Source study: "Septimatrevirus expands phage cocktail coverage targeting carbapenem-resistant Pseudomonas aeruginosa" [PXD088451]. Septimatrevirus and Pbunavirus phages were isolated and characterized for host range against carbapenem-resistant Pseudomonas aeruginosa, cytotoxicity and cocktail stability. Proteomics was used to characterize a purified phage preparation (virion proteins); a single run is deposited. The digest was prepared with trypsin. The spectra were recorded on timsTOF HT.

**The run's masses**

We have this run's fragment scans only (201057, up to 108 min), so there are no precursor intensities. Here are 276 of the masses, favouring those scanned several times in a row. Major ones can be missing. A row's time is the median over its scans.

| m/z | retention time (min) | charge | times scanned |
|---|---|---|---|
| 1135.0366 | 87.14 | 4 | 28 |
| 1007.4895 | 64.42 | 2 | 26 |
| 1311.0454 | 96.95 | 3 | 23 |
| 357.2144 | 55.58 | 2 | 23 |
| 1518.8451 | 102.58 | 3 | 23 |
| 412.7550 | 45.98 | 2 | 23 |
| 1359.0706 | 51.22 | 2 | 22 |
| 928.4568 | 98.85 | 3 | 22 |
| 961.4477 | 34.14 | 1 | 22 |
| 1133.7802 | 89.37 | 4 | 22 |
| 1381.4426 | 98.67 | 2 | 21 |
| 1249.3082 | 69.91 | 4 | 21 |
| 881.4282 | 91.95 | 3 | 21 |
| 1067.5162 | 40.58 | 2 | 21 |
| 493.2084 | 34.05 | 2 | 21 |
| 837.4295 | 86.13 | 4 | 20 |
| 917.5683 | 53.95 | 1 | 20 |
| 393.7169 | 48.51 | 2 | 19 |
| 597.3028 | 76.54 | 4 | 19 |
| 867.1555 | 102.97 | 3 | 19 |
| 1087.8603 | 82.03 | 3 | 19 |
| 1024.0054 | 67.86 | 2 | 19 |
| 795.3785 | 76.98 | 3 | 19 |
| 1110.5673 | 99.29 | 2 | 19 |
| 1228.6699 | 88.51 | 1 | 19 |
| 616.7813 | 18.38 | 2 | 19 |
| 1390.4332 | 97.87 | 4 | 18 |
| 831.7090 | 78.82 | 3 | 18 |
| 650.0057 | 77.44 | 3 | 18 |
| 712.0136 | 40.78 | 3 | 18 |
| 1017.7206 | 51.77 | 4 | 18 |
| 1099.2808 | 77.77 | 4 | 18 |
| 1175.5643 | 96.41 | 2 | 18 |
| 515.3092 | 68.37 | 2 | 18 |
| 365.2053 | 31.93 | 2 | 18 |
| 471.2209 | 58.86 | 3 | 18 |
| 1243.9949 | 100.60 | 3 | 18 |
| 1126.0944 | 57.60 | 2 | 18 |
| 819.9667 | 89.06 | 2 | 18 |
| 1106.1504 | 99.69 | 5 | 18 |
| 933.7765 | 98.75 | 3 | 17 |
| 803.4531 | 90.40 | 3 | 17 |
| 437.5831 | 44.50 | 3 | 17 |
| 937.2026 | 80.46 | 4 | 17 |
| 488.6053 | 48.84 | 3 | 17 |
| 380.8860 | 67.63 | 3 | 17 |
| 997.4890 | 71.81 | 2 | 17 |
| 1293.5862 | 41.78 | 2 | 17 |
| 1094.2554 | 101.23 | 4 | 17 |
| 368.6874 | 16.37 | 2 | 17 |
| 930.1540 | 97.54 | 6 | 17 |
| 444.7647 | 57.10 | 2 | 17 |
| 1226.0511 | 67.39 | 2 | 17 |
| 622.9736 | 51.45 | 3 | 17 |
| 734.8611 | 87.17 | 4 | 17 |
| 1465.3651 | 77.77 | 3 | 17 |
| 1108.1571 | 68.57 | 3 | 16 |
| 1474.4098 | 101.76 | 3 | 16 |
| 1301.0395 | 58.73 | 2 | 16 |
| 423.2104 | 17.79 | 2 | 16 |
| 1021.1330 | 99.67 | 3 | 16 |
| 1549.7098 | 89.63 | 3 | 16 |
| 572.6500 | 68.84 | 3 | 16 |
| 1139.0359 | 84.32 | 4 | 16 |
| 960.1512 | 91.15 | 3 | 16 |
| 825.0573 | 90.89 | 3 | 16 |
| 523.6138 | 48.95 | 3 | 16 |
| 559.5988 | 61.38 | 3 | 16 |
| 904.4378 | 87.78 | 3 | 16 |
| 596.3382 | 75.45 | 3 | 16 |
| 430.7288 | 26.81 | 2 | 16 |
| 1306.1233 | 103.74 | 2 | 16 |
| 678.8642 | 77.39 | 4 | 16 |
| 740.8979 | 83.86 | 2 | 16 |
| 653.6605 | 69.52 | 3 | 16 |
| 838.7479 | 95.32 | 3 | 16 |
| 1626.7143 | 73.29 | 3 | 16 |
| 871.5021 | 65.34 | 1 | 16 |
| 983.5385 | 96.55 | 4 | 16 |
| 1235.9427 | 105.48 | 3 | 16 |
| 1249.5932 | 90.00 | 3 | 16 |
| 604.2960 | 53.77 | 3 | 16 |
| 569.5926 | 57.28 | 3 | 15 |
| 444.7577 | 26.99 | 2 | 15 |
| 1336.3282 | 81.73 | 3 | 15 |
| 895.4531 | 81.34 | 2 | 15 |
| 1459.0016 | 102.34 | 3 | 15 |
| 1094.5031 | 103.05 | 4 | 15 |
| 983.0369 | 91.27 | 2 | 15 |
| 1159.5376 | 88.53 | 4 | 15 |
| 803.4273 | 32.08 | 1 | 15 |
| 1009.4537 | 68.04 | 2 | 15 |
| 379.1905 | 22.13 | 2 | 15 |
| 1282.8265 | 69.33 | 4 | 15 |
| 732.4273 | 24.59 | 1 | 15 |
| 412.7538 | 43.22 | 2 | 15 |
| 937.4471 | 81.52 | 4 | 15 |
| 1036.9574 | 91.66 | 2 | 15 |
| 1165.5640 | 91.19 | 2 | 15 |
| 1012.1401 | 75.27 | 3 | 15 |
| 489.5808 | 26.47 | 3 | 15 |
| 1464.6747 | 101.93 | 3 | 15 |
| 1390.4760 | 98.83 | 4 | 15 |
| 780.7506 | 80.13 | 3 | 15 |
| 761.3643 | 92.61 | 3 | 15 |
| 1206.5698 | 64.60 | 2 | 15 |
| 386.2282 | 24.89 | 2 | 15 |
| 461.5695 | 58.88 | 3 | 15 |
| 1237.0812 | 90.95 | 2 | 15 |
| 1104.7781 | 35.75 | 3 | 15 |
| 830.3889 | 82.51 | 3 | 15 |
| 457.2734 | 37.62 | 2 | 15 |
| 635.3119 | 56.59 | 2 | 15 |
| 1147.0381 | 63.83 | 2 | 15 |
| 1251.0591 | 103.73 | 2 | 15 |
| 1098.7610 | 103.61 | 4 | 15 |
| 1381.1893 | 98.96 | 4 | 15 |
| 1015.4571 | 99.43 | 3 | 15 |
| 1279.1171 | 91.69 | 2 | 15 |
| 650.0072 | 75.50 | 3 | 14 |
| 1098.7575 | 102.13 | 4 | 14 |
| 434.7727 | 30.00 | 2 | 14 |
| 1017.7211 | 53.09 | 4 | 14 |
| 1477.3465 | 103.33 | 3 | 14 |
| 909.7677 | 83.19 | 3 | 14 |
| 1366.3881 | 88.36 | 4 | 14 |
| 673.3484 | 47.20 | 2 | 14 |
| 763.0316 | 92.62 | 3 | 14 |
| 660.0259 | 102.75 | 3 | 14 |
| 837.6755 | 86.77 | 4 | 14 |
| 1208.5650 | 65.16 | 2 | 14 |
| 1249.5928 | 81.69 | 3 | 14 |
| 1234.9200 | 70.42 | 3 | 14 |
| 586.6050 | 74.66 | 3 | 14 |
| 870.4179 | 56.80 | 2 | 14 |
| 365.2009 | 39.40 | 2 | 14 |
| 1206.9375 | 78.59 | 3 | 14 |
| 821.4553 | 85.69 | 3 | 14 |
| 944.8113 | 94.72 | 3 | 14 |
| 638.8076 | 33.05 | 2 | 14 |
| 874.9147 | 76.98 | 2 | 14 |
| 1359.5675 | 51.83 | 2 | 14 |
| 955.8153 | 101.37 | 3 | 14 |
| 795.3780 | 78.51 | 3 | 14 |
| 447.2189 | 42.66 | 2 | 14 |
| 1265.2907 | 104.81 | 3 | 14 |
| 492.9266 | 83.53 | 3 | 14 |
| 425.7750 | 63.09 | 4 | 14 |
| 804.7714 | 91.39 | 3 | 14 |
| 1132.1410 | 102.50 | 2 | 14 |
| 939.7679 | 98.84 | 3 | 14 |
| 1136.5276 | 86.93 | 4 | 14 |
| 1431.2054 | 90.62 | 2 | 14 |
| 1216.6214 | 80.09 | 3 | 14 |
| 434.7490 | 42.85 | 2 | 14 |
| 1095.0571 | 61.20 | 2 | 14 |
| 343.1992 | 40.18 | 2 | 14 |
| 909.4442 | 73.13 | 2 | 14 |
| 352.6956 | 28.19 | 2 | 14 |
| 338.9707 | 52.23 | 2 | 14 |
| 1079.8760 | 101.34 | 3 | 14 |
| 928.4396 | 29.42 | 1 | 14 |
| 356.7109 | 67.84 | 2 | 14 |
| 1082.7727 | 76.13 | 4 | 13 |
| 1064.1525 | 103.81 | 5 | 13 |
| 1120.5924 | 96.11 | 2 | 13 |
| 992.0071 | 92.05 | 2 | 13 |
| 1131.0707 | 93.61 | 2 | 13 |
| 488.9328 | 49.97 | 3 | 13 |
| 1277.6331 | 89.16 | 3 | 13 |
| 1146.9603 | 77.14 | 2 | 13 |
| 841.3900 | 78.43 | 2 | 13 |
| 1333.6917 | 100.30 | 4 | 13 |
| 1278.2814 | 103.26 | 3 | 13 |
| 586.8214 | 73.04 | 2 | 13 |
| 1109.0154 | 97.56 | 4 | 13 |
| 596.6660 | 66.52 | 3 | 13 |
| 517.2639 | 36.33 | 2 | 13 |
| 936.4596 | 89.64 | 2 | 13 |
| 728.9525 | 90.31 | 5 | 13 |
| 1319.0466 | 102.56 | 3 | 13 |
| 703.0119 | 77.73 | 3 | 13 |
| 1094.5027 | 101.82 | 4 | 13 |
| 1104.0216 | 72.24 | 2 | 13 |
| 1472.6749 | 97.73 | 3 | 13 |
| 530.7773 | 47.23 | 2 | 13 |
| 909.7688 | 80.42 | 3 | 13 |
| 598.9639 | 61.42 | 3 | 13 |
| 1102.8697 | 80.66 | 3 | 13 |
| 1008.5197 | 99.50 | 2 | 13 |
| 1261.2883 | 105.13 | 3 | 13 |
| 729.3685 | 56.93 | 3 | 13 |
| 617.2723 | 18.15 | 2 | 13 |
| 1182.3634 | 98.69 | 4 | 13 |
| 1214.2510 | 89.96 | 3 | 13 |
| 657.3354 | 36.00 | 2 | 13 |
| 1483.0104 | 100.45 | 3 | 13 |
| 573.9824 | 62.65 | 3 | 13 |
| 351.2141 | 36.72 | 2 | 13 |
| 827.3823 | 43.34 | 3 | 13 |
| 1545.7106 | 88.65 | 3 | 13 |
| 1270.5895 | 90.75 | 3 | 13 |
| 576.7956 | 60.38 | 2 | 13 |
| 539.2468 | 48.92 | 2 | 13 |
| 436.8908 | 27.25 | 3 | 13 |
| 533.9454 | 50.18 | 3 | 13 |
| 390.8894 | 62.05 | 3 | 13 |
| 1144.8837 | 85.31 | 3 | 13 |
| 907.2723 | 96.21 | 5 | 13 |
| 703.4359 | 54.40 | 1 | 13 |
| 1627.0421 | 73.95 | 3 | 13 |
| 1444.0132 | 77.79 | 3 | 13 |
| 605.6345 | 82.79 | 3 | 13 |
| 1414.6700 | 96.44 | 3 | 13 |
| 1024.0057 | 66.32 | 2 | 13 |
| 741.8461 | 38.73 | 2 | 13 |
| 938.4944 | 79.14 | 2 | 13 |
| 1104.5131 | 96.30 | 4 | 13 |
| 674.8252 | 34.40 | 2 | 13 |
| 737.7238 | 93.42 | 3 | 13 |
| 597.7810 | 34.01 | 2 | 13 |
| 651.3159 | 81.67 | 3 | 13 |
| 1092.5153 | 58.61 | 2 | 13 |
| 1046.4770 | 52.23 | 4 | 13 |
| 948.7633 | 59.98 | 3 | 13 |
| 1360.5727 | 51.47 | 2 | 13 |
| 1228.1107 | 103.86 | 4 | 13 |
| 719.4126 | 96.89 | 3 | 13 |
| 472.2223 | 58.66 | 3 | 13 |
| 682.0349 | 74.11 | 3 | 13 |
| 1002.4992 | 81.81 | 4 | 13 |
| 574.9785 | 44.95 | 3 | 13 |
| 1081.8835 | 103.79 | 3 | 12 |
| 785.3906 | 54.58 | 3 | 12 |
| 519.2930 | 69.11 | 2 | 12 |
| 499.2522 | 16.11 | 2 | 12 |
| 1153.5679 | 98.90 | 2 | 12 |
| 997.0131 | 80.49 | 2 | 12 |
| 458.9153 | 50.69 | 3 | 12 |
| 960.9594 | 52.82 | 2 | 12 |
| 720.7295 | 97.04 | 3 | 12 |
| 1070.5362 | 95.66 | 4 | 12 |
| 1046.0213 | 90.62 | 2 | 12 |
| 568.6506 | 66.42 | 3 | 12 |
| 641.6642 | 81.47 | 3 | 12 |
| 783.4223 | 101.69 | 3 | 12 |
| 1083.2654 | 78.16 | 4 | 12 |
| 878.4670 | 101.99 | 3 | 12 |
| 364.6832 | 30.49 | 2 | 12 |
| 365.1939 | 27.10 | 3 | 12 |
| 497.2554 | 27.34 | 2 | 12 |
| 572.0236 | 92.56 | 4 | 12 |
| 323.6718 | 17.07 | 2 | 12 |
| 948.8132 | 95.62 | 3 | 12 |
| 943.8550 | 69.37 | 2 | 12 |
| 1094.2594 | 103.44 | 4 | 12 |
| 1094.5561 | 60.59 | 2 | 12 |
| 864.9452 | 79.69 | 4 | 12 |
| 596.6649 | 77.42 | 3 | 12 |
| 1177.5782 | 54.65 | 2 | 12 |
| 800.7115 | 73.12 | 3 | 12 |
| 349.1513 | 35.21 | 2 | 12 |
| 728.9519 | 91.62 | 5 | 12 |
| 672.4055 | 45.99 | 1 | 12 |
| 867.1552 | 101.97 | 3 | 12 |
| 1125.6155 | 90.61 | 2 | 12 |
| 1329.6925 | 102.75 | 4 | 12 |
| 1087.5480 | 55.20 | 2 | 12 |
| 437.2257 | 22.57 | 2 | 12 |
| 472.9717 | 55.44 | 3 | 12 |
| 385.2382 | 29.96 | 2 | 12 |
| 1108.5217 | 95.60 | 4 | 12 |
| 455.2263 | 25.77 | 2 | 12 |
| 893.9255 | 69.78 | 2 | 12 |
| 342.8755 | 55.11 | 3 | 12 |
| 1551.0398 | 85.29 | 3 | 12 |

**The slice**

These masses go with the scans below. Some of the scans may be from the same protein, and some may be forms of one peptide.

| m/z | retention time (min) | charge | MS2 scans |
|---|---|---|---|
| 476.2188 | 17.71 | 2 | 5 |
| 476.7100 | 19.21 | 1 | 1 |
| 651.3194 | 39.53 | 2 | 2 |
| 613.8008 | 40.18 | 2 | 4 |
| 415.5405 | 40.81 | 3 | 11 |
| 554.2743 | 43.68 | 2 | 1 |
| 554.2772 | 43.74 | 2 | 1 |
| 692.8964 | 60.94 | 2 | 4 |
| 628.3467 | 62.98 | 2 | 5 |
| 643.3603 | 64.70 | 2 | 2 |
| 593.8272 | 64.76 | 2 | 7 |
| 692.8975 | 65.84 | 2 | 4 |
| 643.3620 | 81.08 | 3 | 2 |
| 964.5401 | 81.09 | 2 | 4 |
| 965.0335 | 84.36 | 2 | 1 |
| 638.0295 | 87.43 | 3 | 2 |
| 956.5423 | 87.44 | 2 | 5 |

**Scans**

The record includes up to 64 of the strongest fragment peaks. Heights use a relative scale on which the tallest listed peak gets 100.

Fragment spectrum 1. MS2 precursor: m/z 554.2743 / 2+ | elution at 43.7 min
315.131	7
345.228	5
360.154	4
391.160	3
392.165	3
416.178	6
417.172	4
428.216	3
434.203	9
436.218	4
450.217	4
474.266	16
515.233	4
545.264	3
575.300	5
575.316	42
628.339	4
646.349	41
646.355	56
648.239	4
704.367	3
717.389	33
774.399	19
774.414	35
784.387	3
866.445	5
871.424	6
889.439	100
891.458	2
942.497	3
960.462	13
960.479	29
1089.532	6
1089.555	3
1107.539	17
Fragment assignments:
345.228 → y3+
474.266 → y4+
575.316 → y5+
646.349 → y6+
717.389 → y7+
774.414 → y8+
889.439 → y9+
960.479 → y10+
391.160 → b4+
628.339 → y6-H2O+
871.424 → y9-H2O+
436.218 → y9-H2O++
515.233 → b6-H2O+
545.264 → parent-H2O++
1107.539 → parent+
315.131 → int ADGA
Peptide: FADGAATELGR
Confidence: 0.99
Next best: none

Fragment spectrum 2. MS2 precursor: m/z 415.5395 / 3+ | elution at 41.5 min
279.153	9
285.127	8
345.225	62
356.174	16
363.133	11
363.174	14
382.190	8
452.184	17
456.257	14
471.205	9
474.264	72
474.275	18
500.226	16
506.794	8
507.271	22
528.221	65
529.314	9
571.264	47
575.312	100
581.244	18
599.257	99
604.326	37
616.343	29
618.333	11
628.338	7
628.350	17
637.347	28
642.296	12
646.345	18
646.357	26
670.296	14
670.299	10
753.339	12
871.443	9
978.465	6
Relative to scan 1, this peptide measures about 137.06 Da heavier. The peaks in common include that scan's y3+, y4+, y5+ and y6+. Moved by the same mass: that scan's b4+ to 528.221 (b5+ here).
Fragment assignments:
345.225 → y3+
474.264 → y4+
575.312 → y5+
646.357 → y6+
356.174 → b3+
471.205 → b4+
528.221 → b5+
599.257 → b6+
670.296 → b7+
456.257 → y4-H2O+
279.153 → y5-H2O++
628.338 → y6-H2O+
871.443 → y9-H2O+
581.244 → b6-H2O+
753.339 → b8-H2O+
500.226 → a5+
571.264 → a6+
642.296 → a7+
Peptide: HFADGAATELGR
Confidence: 0.99
Next best: none

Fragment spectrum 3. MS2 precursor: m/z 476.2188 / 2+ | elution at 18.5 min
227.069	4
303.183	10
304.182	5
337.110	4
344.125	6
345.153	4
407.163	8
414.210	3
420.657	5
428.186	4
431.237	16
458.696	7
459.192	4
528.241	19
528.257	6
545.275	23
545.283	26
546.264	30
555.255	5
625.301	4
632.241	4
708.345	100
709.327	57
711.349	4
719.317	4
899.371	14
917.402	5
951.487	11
Fragment assignments:
303.183 → y2+
431.237 → y3+
545.275 → y4+
708.345 → y5+
407.163 → b3+
414.210 → y3-NH3+
528.257 → y4-NH3+
227.069 → b2-NH3+
632.241 → b5-NH3+
Peptide: DQYNQQR
Confidence: 0.98
Next best: none

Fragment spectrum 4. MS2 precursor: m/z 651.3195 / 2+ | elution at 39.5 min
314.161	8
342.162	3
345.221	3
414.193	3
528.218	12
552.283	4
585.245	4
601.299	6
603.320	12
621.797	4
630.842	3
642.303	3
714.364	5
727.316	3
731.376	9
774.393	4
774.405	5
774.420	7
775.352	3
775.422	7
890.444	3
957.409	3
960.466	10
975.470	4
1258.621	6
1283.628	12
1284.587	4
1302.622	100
Fragment assignments:
345.221 → y3+
774.405 → y8+
960.466 → y10+
342.162 → b2+
528.218 → b4+
585.245 → b5+
727.316 → b7+
957.409 → b9+
314.161 → a2+
642.303 → parent-H2O++
Peptide: H(cam)FADGAATELGR
Confidence: 0.30
Next best: (cam)-HFADGAATELGR (0.10)
Same sequence; the site is what is uncertain.

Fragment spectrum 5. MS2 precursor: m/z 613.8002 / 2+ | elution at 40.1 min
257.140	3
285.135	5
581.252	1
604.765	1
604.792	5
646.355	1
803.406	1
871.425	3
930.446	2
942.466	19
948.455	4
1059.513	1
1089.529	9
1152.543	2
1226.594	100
Fragment assignments:
646.355 → y6+
871.425 → y9+
942.466 → y10+
1089.529 → y11+
285.135 → b2+
581.252 → b6+
257.140 → a2+
604.792 → parent-H2O++
1226.594 → parent+
Peptide: HFAD(-h2o)GAATELGR
Confidence: 0.35
Next best: none

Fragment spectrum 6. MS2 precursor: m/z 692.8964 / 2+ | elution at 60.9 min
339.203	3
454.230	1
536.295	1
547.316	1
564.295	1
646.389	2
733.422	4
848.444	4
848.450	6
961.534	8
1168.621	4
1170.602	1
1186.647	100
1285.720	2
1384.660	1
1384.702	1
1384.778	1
Fragment assignments:
547.316 → y5+
646.389 → y6+
733.422 → y7+
848.450 → y8+
961.534 → y9+
1186.647 → y11+
1285.720 → y12+
536.295 → y10-H2O++
1384.778 → parent+
339.203 → int PQI
454.230 → int PQID
Peptide: VVPQIDSVTSAIR
Confidence: 0.99
Next best: none

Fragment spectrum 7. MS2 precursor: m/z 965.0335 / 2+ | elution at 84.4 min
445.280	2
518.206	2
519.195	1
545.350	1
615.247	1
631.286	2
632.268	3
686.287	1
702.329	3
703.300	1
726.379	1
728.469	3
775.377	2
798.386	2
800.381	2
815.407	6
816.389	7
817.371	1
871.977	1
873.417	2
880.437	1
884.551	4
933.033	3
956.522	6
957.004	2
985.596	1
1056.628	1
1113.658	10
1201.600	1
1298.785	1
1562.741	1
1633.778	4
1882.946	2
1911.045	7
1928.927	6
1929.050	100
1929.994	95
Fragment assignments:
445.280 → y5+
728.469 → y8+
884.551 → y10+
985.596 → y11+
1056.628 → y12+
1113.658 → y13+
519.195 → b5+
632.268 → b6+
703.300 → b7+
816.389 → b8+
873.417 → b9+
1201.600 → b13+
615.247 → b6-NH3+
686.287 → b7-NH3+
798.386 → b8-H2O+
956.522 → parent-NH3++
1929.050 → parent+
Peptide: GM(ox)N(deam)AQLAIGATGVALVAAGVK
Confidence: 0.70
Next best: GM(ox)NAQ(deam)LAIGATGVALVAAGVK (0.10)
Same sequence; the site is what is uncertain.

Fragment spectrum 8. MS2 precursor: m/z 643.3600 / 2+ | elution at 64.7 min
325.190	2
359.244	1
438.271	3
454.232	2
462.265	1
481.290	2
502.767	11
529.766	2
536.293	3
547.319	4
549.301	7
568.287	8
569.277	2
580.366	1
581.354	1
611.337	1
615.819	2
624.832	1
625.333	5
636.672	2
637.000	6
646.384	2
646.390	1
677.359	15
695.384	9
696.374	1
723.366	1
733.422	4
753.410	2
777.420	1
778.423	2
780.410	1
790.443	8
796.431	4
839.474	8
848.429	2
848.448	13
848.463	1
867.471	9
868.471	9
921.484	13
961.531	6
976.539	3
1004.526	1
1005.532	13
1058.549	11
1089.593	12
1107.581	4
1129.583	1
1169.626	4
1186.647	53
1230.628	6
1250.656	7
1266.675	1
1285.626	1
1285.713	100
Relative to scan 6, this peptide measures about 99.07 Da lighter. Shared peaks include that scan's y5+, y6+, y7+, y8+, y9+ and y11+.
Fragment assignments:
359.244 → y3+
547.319 → y5+
646.390 → y6+
733.422 → y7+
848.448 → y8+
961.531 → y9+
1089.593 → y10+
1186.647 → y11+
325.190 → b3+
438.271 → b4+
536.293 → y10-H2O++
1169.626 → y11-NH3+
1285.713 → parent+
454.232 → int PQID
Peptide: VPQIDSVTSAIR
Confidence: 0.99
Next best: none

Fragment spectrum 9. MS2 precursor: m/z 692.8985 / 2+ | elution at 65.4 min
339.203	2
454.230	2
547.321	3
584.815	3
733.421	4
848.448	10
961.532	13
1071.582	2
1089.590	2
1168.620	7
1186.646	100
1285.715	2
The same precursor as scan 6, but 4 min later. Shared peaks include that scan's y5+, y7+, y8+, y9+, y11+ and y12+.
Fragment assignments:
547.321 → y5+
733.421 → y7+
848.448 → y8+
961.532 → y9+
1089.590 → y10+
1186.646 → y11+
1285.715 → y12+
1071.582 → y10-H2O+
584.815 → y11-H2O++
339.203 → int PQI
454.230 → int PQID
Peptide: VVPQIDSVTSAIR
Confidence: 0.99
Next best: none

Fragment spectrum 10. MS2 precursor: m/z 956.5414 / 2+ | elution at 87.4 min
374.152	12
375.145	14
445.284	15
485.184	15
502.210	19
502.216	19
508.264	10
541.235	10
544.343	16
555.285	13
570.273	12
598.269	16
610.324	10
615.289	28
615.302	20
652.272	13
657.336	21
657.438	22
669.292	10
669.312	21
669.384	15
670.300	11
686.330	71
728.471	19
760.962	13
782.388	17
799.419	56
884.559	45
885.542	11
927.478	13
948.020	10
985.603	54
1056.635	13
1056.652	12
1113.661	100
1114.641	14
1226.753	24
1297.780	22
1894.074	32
Fragment assignments:
445.284 → y5+
544.343 → y6+
657.438 → y7+
728.471 → y8+
884.559 → y10+
985.603 → y11+
1056.635 → y12+
1113.661 → y13+
1226.753 → y14+
1297.780 → y15+
374.152 → b4+
502.210 → b5+
615.289 → b6+
686.330 → b7+
799.419 → b8+
927.478 → b10+
760.962 → y17-H2O++
485.184 → b5-NH3+
598.269 → b6-NH3+
669.312 → b7-NH3+
782.388 → b8-NH3+
948.020 → parent-NH3++
Peptide: GMNAQLAIGATGVALVAAGVK
Confidence: 0.99
Next best: none

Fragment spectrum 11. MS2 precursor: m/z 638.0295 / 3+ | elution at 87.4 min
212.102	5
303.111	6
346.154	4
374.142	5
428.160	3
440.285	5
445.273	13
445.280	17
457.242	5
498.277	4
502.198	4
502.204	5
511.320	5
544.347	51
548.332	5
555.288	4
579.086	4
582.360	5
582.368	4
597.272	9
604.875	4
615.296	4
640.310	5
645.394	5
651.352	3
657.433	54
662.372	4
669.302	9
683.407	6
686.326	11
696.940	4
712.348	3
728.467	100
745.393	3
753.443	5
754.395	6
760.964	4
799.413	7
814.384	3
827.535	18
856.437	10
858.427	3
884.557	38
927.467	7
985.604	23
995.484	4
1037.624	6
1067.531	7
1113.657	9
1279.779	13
Same neutral mass as scan 10, in a different charge state and at about the same time. The peaks in common include that scan's b10+, y5+, y6+, y7+, y8+, y10+, y11+ and y13+.
Fragment assignments:
445.280 → y5+
544.347 → y6+
657.433 → y7+
728.467 → y8+
827.535 → y9+
884.557 → y10+
985.604 → y11+
1113.657 → y13+
303.111 → b3+
374.142 → b4+
502.204 → b5+
615.296 → b6+
686.326 → b7+
799.413 → b8+
856.437 → b9+
927.467 → b10+
548.332 → y13-H2O++
604.875 → y14-H2O++
1279.779 → y15-H2O+
696.940 → y16-H2O++
760.964 → y17-H2O++
597.272 → b6-H2O+
669.302 → b7-NH3+
1067.531 → b12-H2O+
346.154 → a4+
Peptide: GMNAQLAIGATGVALVAAGVK
Confidence: 0.99
Next best: none

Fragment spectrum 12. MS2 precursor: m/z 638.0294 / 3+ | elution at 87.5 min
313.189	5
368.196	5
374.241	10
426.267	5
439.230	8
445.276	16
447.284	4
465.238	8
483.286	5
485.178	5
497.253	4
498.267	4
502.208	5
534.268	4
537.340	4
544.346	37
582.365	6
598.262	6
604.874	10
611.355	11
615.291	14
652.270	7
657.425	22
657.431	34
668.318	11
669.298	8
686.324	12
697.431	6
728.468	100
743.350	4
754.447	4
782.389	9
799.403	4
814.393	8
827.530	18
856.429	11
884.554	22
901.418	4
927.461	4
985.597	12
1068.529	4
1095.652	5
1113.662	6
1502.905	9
Same precursor as scan 11 and at about the same time. The peaks in common include that scan's y5+, y6+, y7+, y8+, y9+, y10+, y11+ and y13+.
Fragment assignments:
374.241 → y4+
445.276 → y5+
544.346 → y6+
657.431 → y7+
728.468 → y8+
827.530 → y9+
884.554 → y10+
985.597 → y11+
1113.662 → y13+
502.208 → b5+
615.291 → b6+
686.324 → b7+
799.403 → b8+
856.429 → b9+
927.461 → b10+
1095.652 → y13-H2O+
604.874 → y14-H2O++
697.431 → y16-NH3++
485.178 → b5-NH3+
598.262 → b6-NH3+
668.318 → b7-H2O+
669.298 → b7-NH3+
782.389 → b8-NH3+
1068.529 → b12-NH3+
426.267 → int QLAI
Peptide: GMNAQLAIGATGVALVAAGVK
Confidence: 0.99
Next best: none

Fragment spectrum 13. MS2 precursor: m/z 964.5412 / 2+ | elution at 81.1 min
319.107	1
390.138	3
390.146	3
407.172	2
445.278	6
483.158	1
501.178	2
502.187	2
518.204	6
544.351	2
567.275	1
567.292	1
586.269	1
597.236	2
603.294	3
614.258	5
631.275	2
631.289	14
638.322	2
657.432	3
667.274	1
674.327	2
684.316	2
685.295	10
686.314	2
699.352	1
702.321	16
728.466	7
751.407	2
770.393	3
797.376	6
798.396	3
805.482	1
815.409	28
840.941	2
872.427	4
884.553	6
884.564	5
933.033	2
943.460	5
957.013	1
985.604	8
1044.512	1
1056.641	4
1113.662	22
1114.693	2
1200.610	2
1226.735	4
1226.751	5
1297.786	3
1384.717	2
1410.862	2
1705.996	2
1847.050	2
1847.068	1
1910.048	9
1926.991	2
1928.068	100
Against scan 10, this peptide measures about 16.00 Da heavier. Shared peaks include scan 10's y7+, y8+, y10+, y11+, y12+, y13+, y14+ and y15+. Shifted by that mass: that scan's b4+ to 390.146, b5+ to 518.204, b6+ to 631.289, b7+ to 702.321, b8+ to 815.409.
Fragment assignments:
445.278 → y5+
544.351 → y6+
657.432 → y7+
728.466 → y8+
884.553 → y10+
985.604 → y11+
1056.641 → y12+
1113.662 → y13+
1226.751 → y14+
1297.786 → y15+
1410.862 → y16+
805.482 → y18++
319.107 → b3+
390.146 → b4+
518.204 → b5+
631.289 → b6+
702.321 → b7+
815.409 → b8+
872.427 → b9+
943.460 → b10+
1044.512 → b11+
1200.610 → b13+
1384.717 → b15+
1705.996 → y19-H2O+
501.178 → b5-NH3+
567.292 → b6-CH4SO+
614.258 → b6-NH3+
638.322 → b7-CH4SO+
684.316 → b7-H2O+
685.295 → b7-NH3+
751.407 → b8-CH4SO+
798.396 → b8-NH3+
603.294 → a6+
674.327 → a7+
1928.068 → parent+
Peptide: GM(ox)NAQLAIGATGVALVAAGVK
Confidence: 0.99
Next best: none

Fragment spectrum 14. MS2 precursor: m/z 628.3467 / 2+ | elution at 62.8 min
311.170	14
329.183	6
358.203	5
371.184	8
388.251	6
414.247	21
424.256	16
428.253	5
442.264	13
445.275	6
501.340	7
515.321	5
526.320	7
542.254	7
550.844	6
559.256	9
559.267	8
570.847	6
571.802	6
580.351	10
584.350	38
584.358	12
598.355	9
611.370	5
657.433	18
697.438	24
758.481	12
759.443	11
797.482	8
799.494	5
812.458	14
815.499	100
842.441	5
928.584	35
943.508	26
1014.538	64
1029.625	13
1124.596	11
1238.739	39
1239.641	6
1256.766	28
Fragment assignments:
414.247 → y4+
584.350 → y6+
697.438 → y7+
812.458 → y8+
943.508 → y9+
1014.538 → y10+
571.802 → y11++
559.256 → b5+
842.441 → b8+
1124.596 → y11-H2O+
Peptide: IQAMDIGIAPAR
Confidence: 0.99
Next best: none

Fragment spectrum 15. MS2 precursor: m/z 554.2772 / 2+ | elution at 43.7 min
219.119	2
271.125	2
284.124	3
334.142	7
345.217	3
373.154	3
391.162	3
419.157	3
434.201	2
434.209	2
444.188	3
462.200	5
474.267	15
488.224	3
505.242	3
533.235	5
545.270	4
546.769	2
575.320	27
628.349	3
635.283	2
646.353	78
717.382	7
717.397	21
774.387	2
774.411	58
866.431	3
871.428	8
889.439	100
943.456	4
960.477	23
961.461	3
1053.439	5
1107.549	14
The same precursor as scan 1 and at about the same time. The peaks in common include scan 1's b4+, y4+, y5+, y6+, y8+, y9+ and y10+.
Fragment assignments:
474.267 → y4+
575.320 → y5+
646.353 → y6+
774.411 → y8+
889.439 → y9+
960.477 → y10+
334.142 → b3+
391.162 → b4+
462.200 → b5+
533.235 → b6+
628.349 → y6-H2O+
871.428 → y9-H2O+
943.456 → y10-NH3+
373.154 → b4-H2O+
444.188 → b5-H2O+
434.201 → a5+
505.242 → a6+
545.270 → parent-H2O++
1107.549 → parent+
Peptide: FADGAATELGR
Confidence: 0.99
Next best: none

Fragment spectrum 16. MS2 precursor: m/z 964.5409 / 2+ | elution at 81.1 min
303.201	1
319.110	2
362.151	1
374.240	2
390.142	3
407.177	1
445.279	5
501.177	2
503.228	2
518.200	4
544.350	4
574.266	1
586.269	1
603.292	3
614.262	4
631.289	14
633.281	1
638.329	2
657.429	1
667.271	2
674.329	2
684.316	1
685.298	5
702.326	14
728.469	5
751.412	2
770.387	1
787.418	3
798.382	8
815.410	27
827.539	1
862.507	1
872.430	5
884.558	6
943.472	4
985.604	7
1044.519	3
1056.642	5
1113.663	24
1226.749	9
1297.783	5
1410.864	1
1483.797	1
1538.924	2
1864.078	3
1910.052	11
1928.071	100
Same precursor as scan 13 and at about the same time. The peaks in common include that scan's y8+, y10+, y11+, y12+, y13+, y14+, y15+ and y16+.
Fragment assignments:
303.201 → y3+
374.240 → y4+
445.279 → y5+
544.350 → y6+
657.429 → y7+
728.469 → y8+
827.539 → y9+
884.558 → y10+
985.604 → y11+
1056.642 → y12+
1113.663 → y13+
1226.749 → y14+
1297.783 → y15+
1410.864 → y16+
1538.924 → y17+
862.507 → y19++
319.110 → b3+
390.142 → b4+
518.200 → b5+
631.289 → b6+
702.326 → b7+
815.410 → b8+
872.430 → b9+
943.472 → b10+
1044.519 → b11+
1483.797 → b16+
501.177 → b5-NH3+
614.262 → b6-NH3+
638.329 → b7-CH4SO+
684.316 → b7-H2O+
685.298 → b7-NH3+
751.412 → b8-CH4SO+
798.382 → b8-NH3+
362.151 → a4+
603.292 → a6+
674.329 → a7+
787.418 → a8+
1928.071 → parent+
Peptide: GM(ox)NAQLAIGATGVALVAAGVK
Confidence: 0.99
Next best: none

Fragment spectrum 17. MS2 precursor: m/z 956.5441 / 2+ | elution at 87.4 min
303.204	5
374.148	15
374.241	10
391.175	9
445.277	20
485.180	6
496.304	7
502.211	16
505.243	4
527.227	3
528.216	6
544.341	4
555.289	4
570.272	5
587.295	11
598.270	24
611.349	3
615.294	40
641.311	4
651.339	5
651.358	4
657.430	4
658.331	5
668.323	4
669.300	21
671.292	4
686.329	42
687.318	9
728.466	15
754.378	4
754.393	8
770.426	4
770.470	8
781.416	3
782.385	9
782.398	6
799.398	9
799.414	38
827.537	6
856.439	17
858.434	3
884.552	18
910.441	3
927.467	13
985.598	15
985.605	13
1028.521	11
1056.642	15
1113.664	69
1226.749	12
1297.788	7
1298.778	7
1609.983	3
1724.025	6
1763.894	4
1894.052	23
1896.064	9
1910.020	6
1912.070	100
The same precursor as scan 10 and at about the same time. Shared peaks include that scan's y7+, y8+, y10+, y11+, y12+, y13+, y14+ and y15+.
Fragment assignments:
303.204 → y3+
374.241 → y4+
445.277 → y5+
544.341 → y6+
657.430 → y7+
728.466 → y8+
827.537 → y9+
884.552 → y10+
985.605 → y11+
1056.642 → y12+
1113.664 → y13+
1226.749 → y14+
1297.788 → y15+
1609.983 → y18+
1724.025 → y19+
374.148 → b4+
502.211 → b5+
615.294 → b6+
686.329 → b7+
799.414 → b8+
856.439 → b9+
927.467 → b10+
1028.521 → b11+
485.180 → b5-NH3+
598.270 → b6-NH3+
668.323 → b7-H2O+
669.300 → b7-NH3+
782.385 → b8-NH3+
910.441 → b10-NH3+
587.295 → a6+
658.331 → a7+
1912.070 → parent+
Peptide: GMNAQLAIGATGVALVAAGVK
Confidence: 0.99
Next best: none

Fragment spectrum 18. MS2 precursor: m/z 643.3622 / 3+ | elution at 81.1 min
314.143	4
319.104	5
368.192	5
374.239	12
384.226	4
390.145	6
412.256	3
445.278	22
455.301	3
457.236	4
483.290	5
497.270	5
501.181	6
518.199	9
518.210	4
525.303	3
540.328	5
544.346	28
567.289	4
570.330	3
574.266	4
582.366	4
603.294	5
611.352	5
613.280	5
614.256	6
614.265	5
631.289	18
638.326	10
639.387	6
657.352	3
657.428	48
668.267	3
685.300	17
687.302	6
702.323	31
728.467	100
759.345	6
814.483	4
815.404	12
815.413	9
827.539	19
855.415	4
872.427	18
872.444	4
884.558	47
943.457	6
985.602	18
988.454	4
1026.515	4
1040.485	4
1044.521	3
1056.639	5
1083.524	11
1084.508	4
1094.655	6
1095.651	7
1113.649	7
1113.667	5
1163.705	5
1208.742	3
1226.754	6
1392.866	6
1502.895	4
The same neutral mass as scan 16, at another charge and at about the same time. The peaks in common include that scan's y7+, y8+, y9+, y10+, y11+, y12+, y13+ and y14+.
Fragment assignments:
374.239 → y4+
445.278 → y5+
544.346 → y6+
657.428 → y7+
728.467 → y8+
827.539 → y9+
884.558 → y10+
985.602 → y11+
1056.639 → y12+
1113.667 → y13+
1226.754 → y14+
319.104 → b3+
390.145 → b4+
518.199 → b5+
631.289 → b6+
702.323 → b7+
815.404 → b8+
872.427 → b9+
943.457 → b10+
1044.521 → b11+
1095.651 → y13-H2O+
1208.742 → y14-H2O+
1392.866 → y16-H2O+
501.181 → b5-NH3+
567.289 → b6-CH4SO+
613.280 → b6-H2O+
614.256 → b6-NH3+
638.326 → b7-CH4SO+
685.300 → b7-NH3+
855.415 → b9-NH3+
1026.515 → b11-H2O+
1083.524 → b12-H2O+
1084.508 → b12-NH3+
603.294 → a6+
314.143 → int NAQ
384.226 → int AQLA
Peptide: GM(ox)NAQLAIGATGVALVAAGVK
Confidence: 0.99
Next best: none

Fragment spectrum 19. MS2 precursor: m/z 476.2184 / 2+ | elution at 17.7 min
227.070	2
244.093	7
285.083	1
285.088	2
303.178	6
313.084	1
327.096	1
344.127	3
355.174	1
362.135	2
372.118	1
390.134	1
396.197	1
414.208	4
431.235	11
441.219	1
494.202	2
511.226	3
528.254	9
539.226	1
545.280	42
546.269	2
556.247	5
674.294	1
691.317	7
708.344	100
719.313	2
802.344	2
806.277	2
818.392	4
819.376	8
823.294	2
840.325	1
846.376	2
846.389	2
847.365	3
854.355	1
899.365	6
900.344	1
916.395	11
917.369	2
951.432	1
Same precursor as scan 3. The peaks in common include scan 3's y2+, y3+, y4+ and y5+.
Fragment assignments:
303.178 → y2+
431.235 → y3+
545.280 → y4+
708.344 → y5+
244.093 → b2+
414.208 → y3-NH3+
528.254 → y4-NH3+
691.317 → y5-NH3+
819.376 → y6-NH3+
227.070 → b2-NH3+
390.134 → b3-NH3+
951.432 → parent+
Peptide: DQYNQQR
Confidence: 0.99
Next best: none

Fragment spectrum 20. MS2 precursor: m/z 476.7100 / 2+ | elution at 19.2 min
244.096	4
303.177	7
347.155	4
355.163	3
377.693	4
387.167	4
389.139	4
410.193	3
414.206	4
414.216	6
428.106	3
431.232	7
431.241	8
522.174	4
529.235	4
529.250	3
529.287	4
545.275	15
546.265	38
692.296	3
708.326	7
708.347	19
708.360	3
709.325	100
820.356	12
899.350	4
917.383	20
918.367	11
Against scan 3, this peptide measures about 0.98 Da heavier. The peaks in common include that scan's y2+ and y3+. Moved by the same mass: scan 3's y4+ to 546.265, y5+ to 709.325.
Fragment assignments:
303.177 → y2+
431.232 → y3+
546.265 → y4+
709.325 → y5+
355.163 → y5++
244.096 → b2+
522.174 → b4+
414.206 → y3-NH3+
529.235 → y4-NH3+
692.296 → y5-NH3+
820.356 → y6-NH3+
389.139 → b3-H2O+
Peptide: DQYN(deam)QQR
Confidence: 0.98
Next best: none

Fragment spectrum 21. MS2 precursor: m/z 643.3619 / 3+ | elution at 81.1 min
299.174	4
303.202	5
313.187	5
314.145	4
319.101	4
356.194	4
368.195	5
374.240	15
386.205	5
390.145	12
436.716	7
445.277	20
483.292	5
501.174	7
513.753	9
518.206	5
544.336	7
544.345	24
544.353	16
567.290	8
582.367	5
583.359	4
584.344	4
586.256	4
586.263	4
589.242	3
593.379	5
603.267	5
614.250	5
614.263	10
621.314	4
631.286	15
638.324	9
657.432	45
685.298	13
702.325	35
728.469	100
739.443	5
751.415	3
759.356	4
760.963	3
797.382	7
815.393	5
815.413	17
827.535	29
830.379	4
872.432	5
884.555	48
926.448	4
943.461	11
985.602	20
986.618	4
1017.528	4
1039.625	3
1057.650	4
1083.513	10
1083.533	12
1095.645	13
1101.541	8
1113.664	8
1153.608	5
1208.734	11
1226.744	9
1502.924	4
Same precursor as scan 18 and at about the same time. Shared peaks include that scan's y6+, y7+, y8+, y9+, y10+, y11+, y13+ and y14+.
Fragment assignments:
303.202 → y3+
374.240 → y4+
445.277 → y5+
544.345 → y6+
657.432 → y7+
728.469 → y8+
827.535 → y9+
884.555 → y10+
985.602 → y11+
1113.664 → y13+
1226.744 → y14+
390.145 → b4+
518.206 → b5+
631.286 → b6+
702.325 → b7+
815.413 → b8+
872.432 → b9+
943.461 → b10+
1101.541 → b12+
1039.625 → y12-NH3+
1095.645 → y13-H2O+
1208.734 → y14-H2O+
760.963 → y17-H2O++
501.174 → b5-NH3+
567.290 → b6-CH4SO+
614.263 → b6-NH3+
638.324 → b7-CH4SO+
685.298 → b7-NH3+
751.415 → b8-CH4SO+
926.448 → b10-NH3+
1083.533 → b12-H2O+
313.187 → int AQL
314.145 → int NAQ
Peptide: GM(ox)NAQLAIGATGVALVAAGVK
Confidence: 0.99
Next best: none

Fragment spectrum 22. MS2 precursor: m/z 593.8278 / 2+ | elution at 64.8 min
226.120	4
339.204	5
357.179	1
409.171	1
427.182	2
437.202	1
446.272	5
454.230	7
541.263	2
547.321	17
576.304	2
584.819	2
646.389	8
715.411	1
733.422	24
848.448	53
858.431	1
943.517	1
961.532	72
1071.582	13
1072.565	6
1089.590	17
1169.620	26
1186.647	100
Compared with scan 8, this peptide measures about 99.06 Da lighter. Shared peaks include that scan's y5+, y6+, y7+, y8+, y9+ and y10+. Moved by the same mass: that scan's b3+ to 226.120 (b2+ here), b4+ to 339.204 (b3+ here).
Fragment assignments:
446.272 → y4+
547.321 → y5+
646.389 → y6+
733.422 → y7+
848.448 → y8+
961.532 → y9+
1089.590 → y10+
226.120 → b2+
339.204 → b3+
454.230 → b4+
541.263 → b5+
715.411 → y7-H2O+
943.517 → y9-H2O+
1071.582 → y10-H2O+
1072.565 → y10-NH3+
437.202 → b4-NH3+
584.819 → parent-H2O++
1186.647 → parent+
357.179 → int QID
Peptide: PQIDSVTSAIR
Confidence: 0.99
Next best: none

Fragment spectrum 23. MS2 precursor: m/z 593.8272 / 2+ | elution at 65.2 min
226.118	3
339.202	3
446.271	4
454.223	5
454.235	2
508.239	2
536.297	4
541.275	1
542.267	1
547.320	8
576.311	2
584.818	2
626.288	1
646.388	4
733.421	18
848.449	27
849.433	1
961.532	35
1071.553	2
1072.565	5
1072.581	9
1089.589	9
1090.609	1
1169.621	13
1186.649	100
The same precursor as scan 22 and at about the same time. Shared peaks include that scan's b3+, y4+, y5+, y6+, y7+, y8+, y9+ and y10+.
Fragment assignments:
446.271 → y4+
547.320 → y5+
646.388 → y6+
733.421 → y7+
848.449 → y8+
961.532 → y9+
1089.589 → y10+
226.118 → b2+
339.202 → b3+
1072.565 → y10-NH3+
536.297 → y10-H2O++
584.818 → parent-H2O++
1186.649 → parent+
Peptide: PQIDSVTSAIR
Confidence: 0.99
Next best: none

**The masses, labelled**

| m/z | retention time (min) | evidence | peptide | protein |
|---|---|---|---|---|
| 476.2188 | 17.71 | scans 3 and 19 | DQYNQQR | Internal (Core) protein (A0A6M4B765) |
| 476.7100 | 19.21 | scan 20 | DQYN(deam)QQR | Internal (Core) protein (A0A6M4B765) |
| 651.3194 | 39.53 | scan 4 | H(cam)FADGAATELGR (only a guess) | Internal (Core) protein (A0A6M4B765), if the peptide is right |
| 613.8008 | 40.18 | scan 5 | HFAD(-h2o)GAATELGR (only a guess) | Internal (Core) protein (A0A6M4B765), if the peptide is right |
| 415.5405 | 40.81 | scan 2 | HFADGAATELGR | Internal (Core) protein (A0A6M4B765) |
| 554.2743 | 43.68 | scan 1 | FADGAATELGR | Internal (Core) protein (A0A6M4B765) |
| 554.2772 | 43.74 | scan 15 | FADGAATELGR | Internal (Core) protein (A0A6M4B765) |
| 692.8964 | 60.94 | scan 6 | VVPQIDSVTSAIR | Internal (Core) protein (A0A6M4B765) |
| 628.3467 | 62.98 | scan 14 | IQAMDIGIAPAR | Internal (Core) protein (A0A6M4B765) |
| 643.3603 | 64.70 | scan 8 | VPQIDSVTSAIR | Internal (Core) protein (A0A6M4B765) |
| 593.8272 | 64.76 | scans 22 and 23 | PQIDSVTSAIR | Internal (Core) protein (A0A6M4B765) |
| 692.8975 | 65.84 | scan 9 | VVPQIDSVTSAIR | Internal (Core) protein (A0A6M4B765) |
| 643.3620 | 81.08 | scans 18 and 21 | GM(ox)NAQLAIGATGVALVAAGVK | Internal (Core) protein (A0A6M4B765) |
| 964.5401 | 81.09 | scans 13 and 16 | GM(ox)NAQLAIGATGVALVAAGVK | Internal (Core) protein (A0A6M4B765) |
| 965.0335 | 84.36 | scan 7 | GM(ox)N(deam)AQLAIGATGVALVAAGVK (site uncertain) | Internal (Core) protein (A0A6M4B765) |
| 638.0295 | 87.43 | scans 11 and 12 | GMNAQLAIGATGVALVAAGVK | Internal (Core) protein (A0A6M4B765) |
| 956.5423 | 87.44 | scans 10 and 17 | GMNAQLAIGATGVALVAAGVK | Internal (Core) protein (A0A6M4B765) |

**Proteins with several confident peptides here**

- Scans 1, 2, 3, 6, 7, 8, 9, 10, 11, 12, 13, 14, 15, 16, 17, 18, 19, 20, 21, 22 and 23: 8 peptides of Internal (Core) protein (A0A6M4B765, Pseudomonas phage Epa15). These scans cover residues 46-91 and 98-116 of its 858 residues. Scans 4 and 5 may belong here too.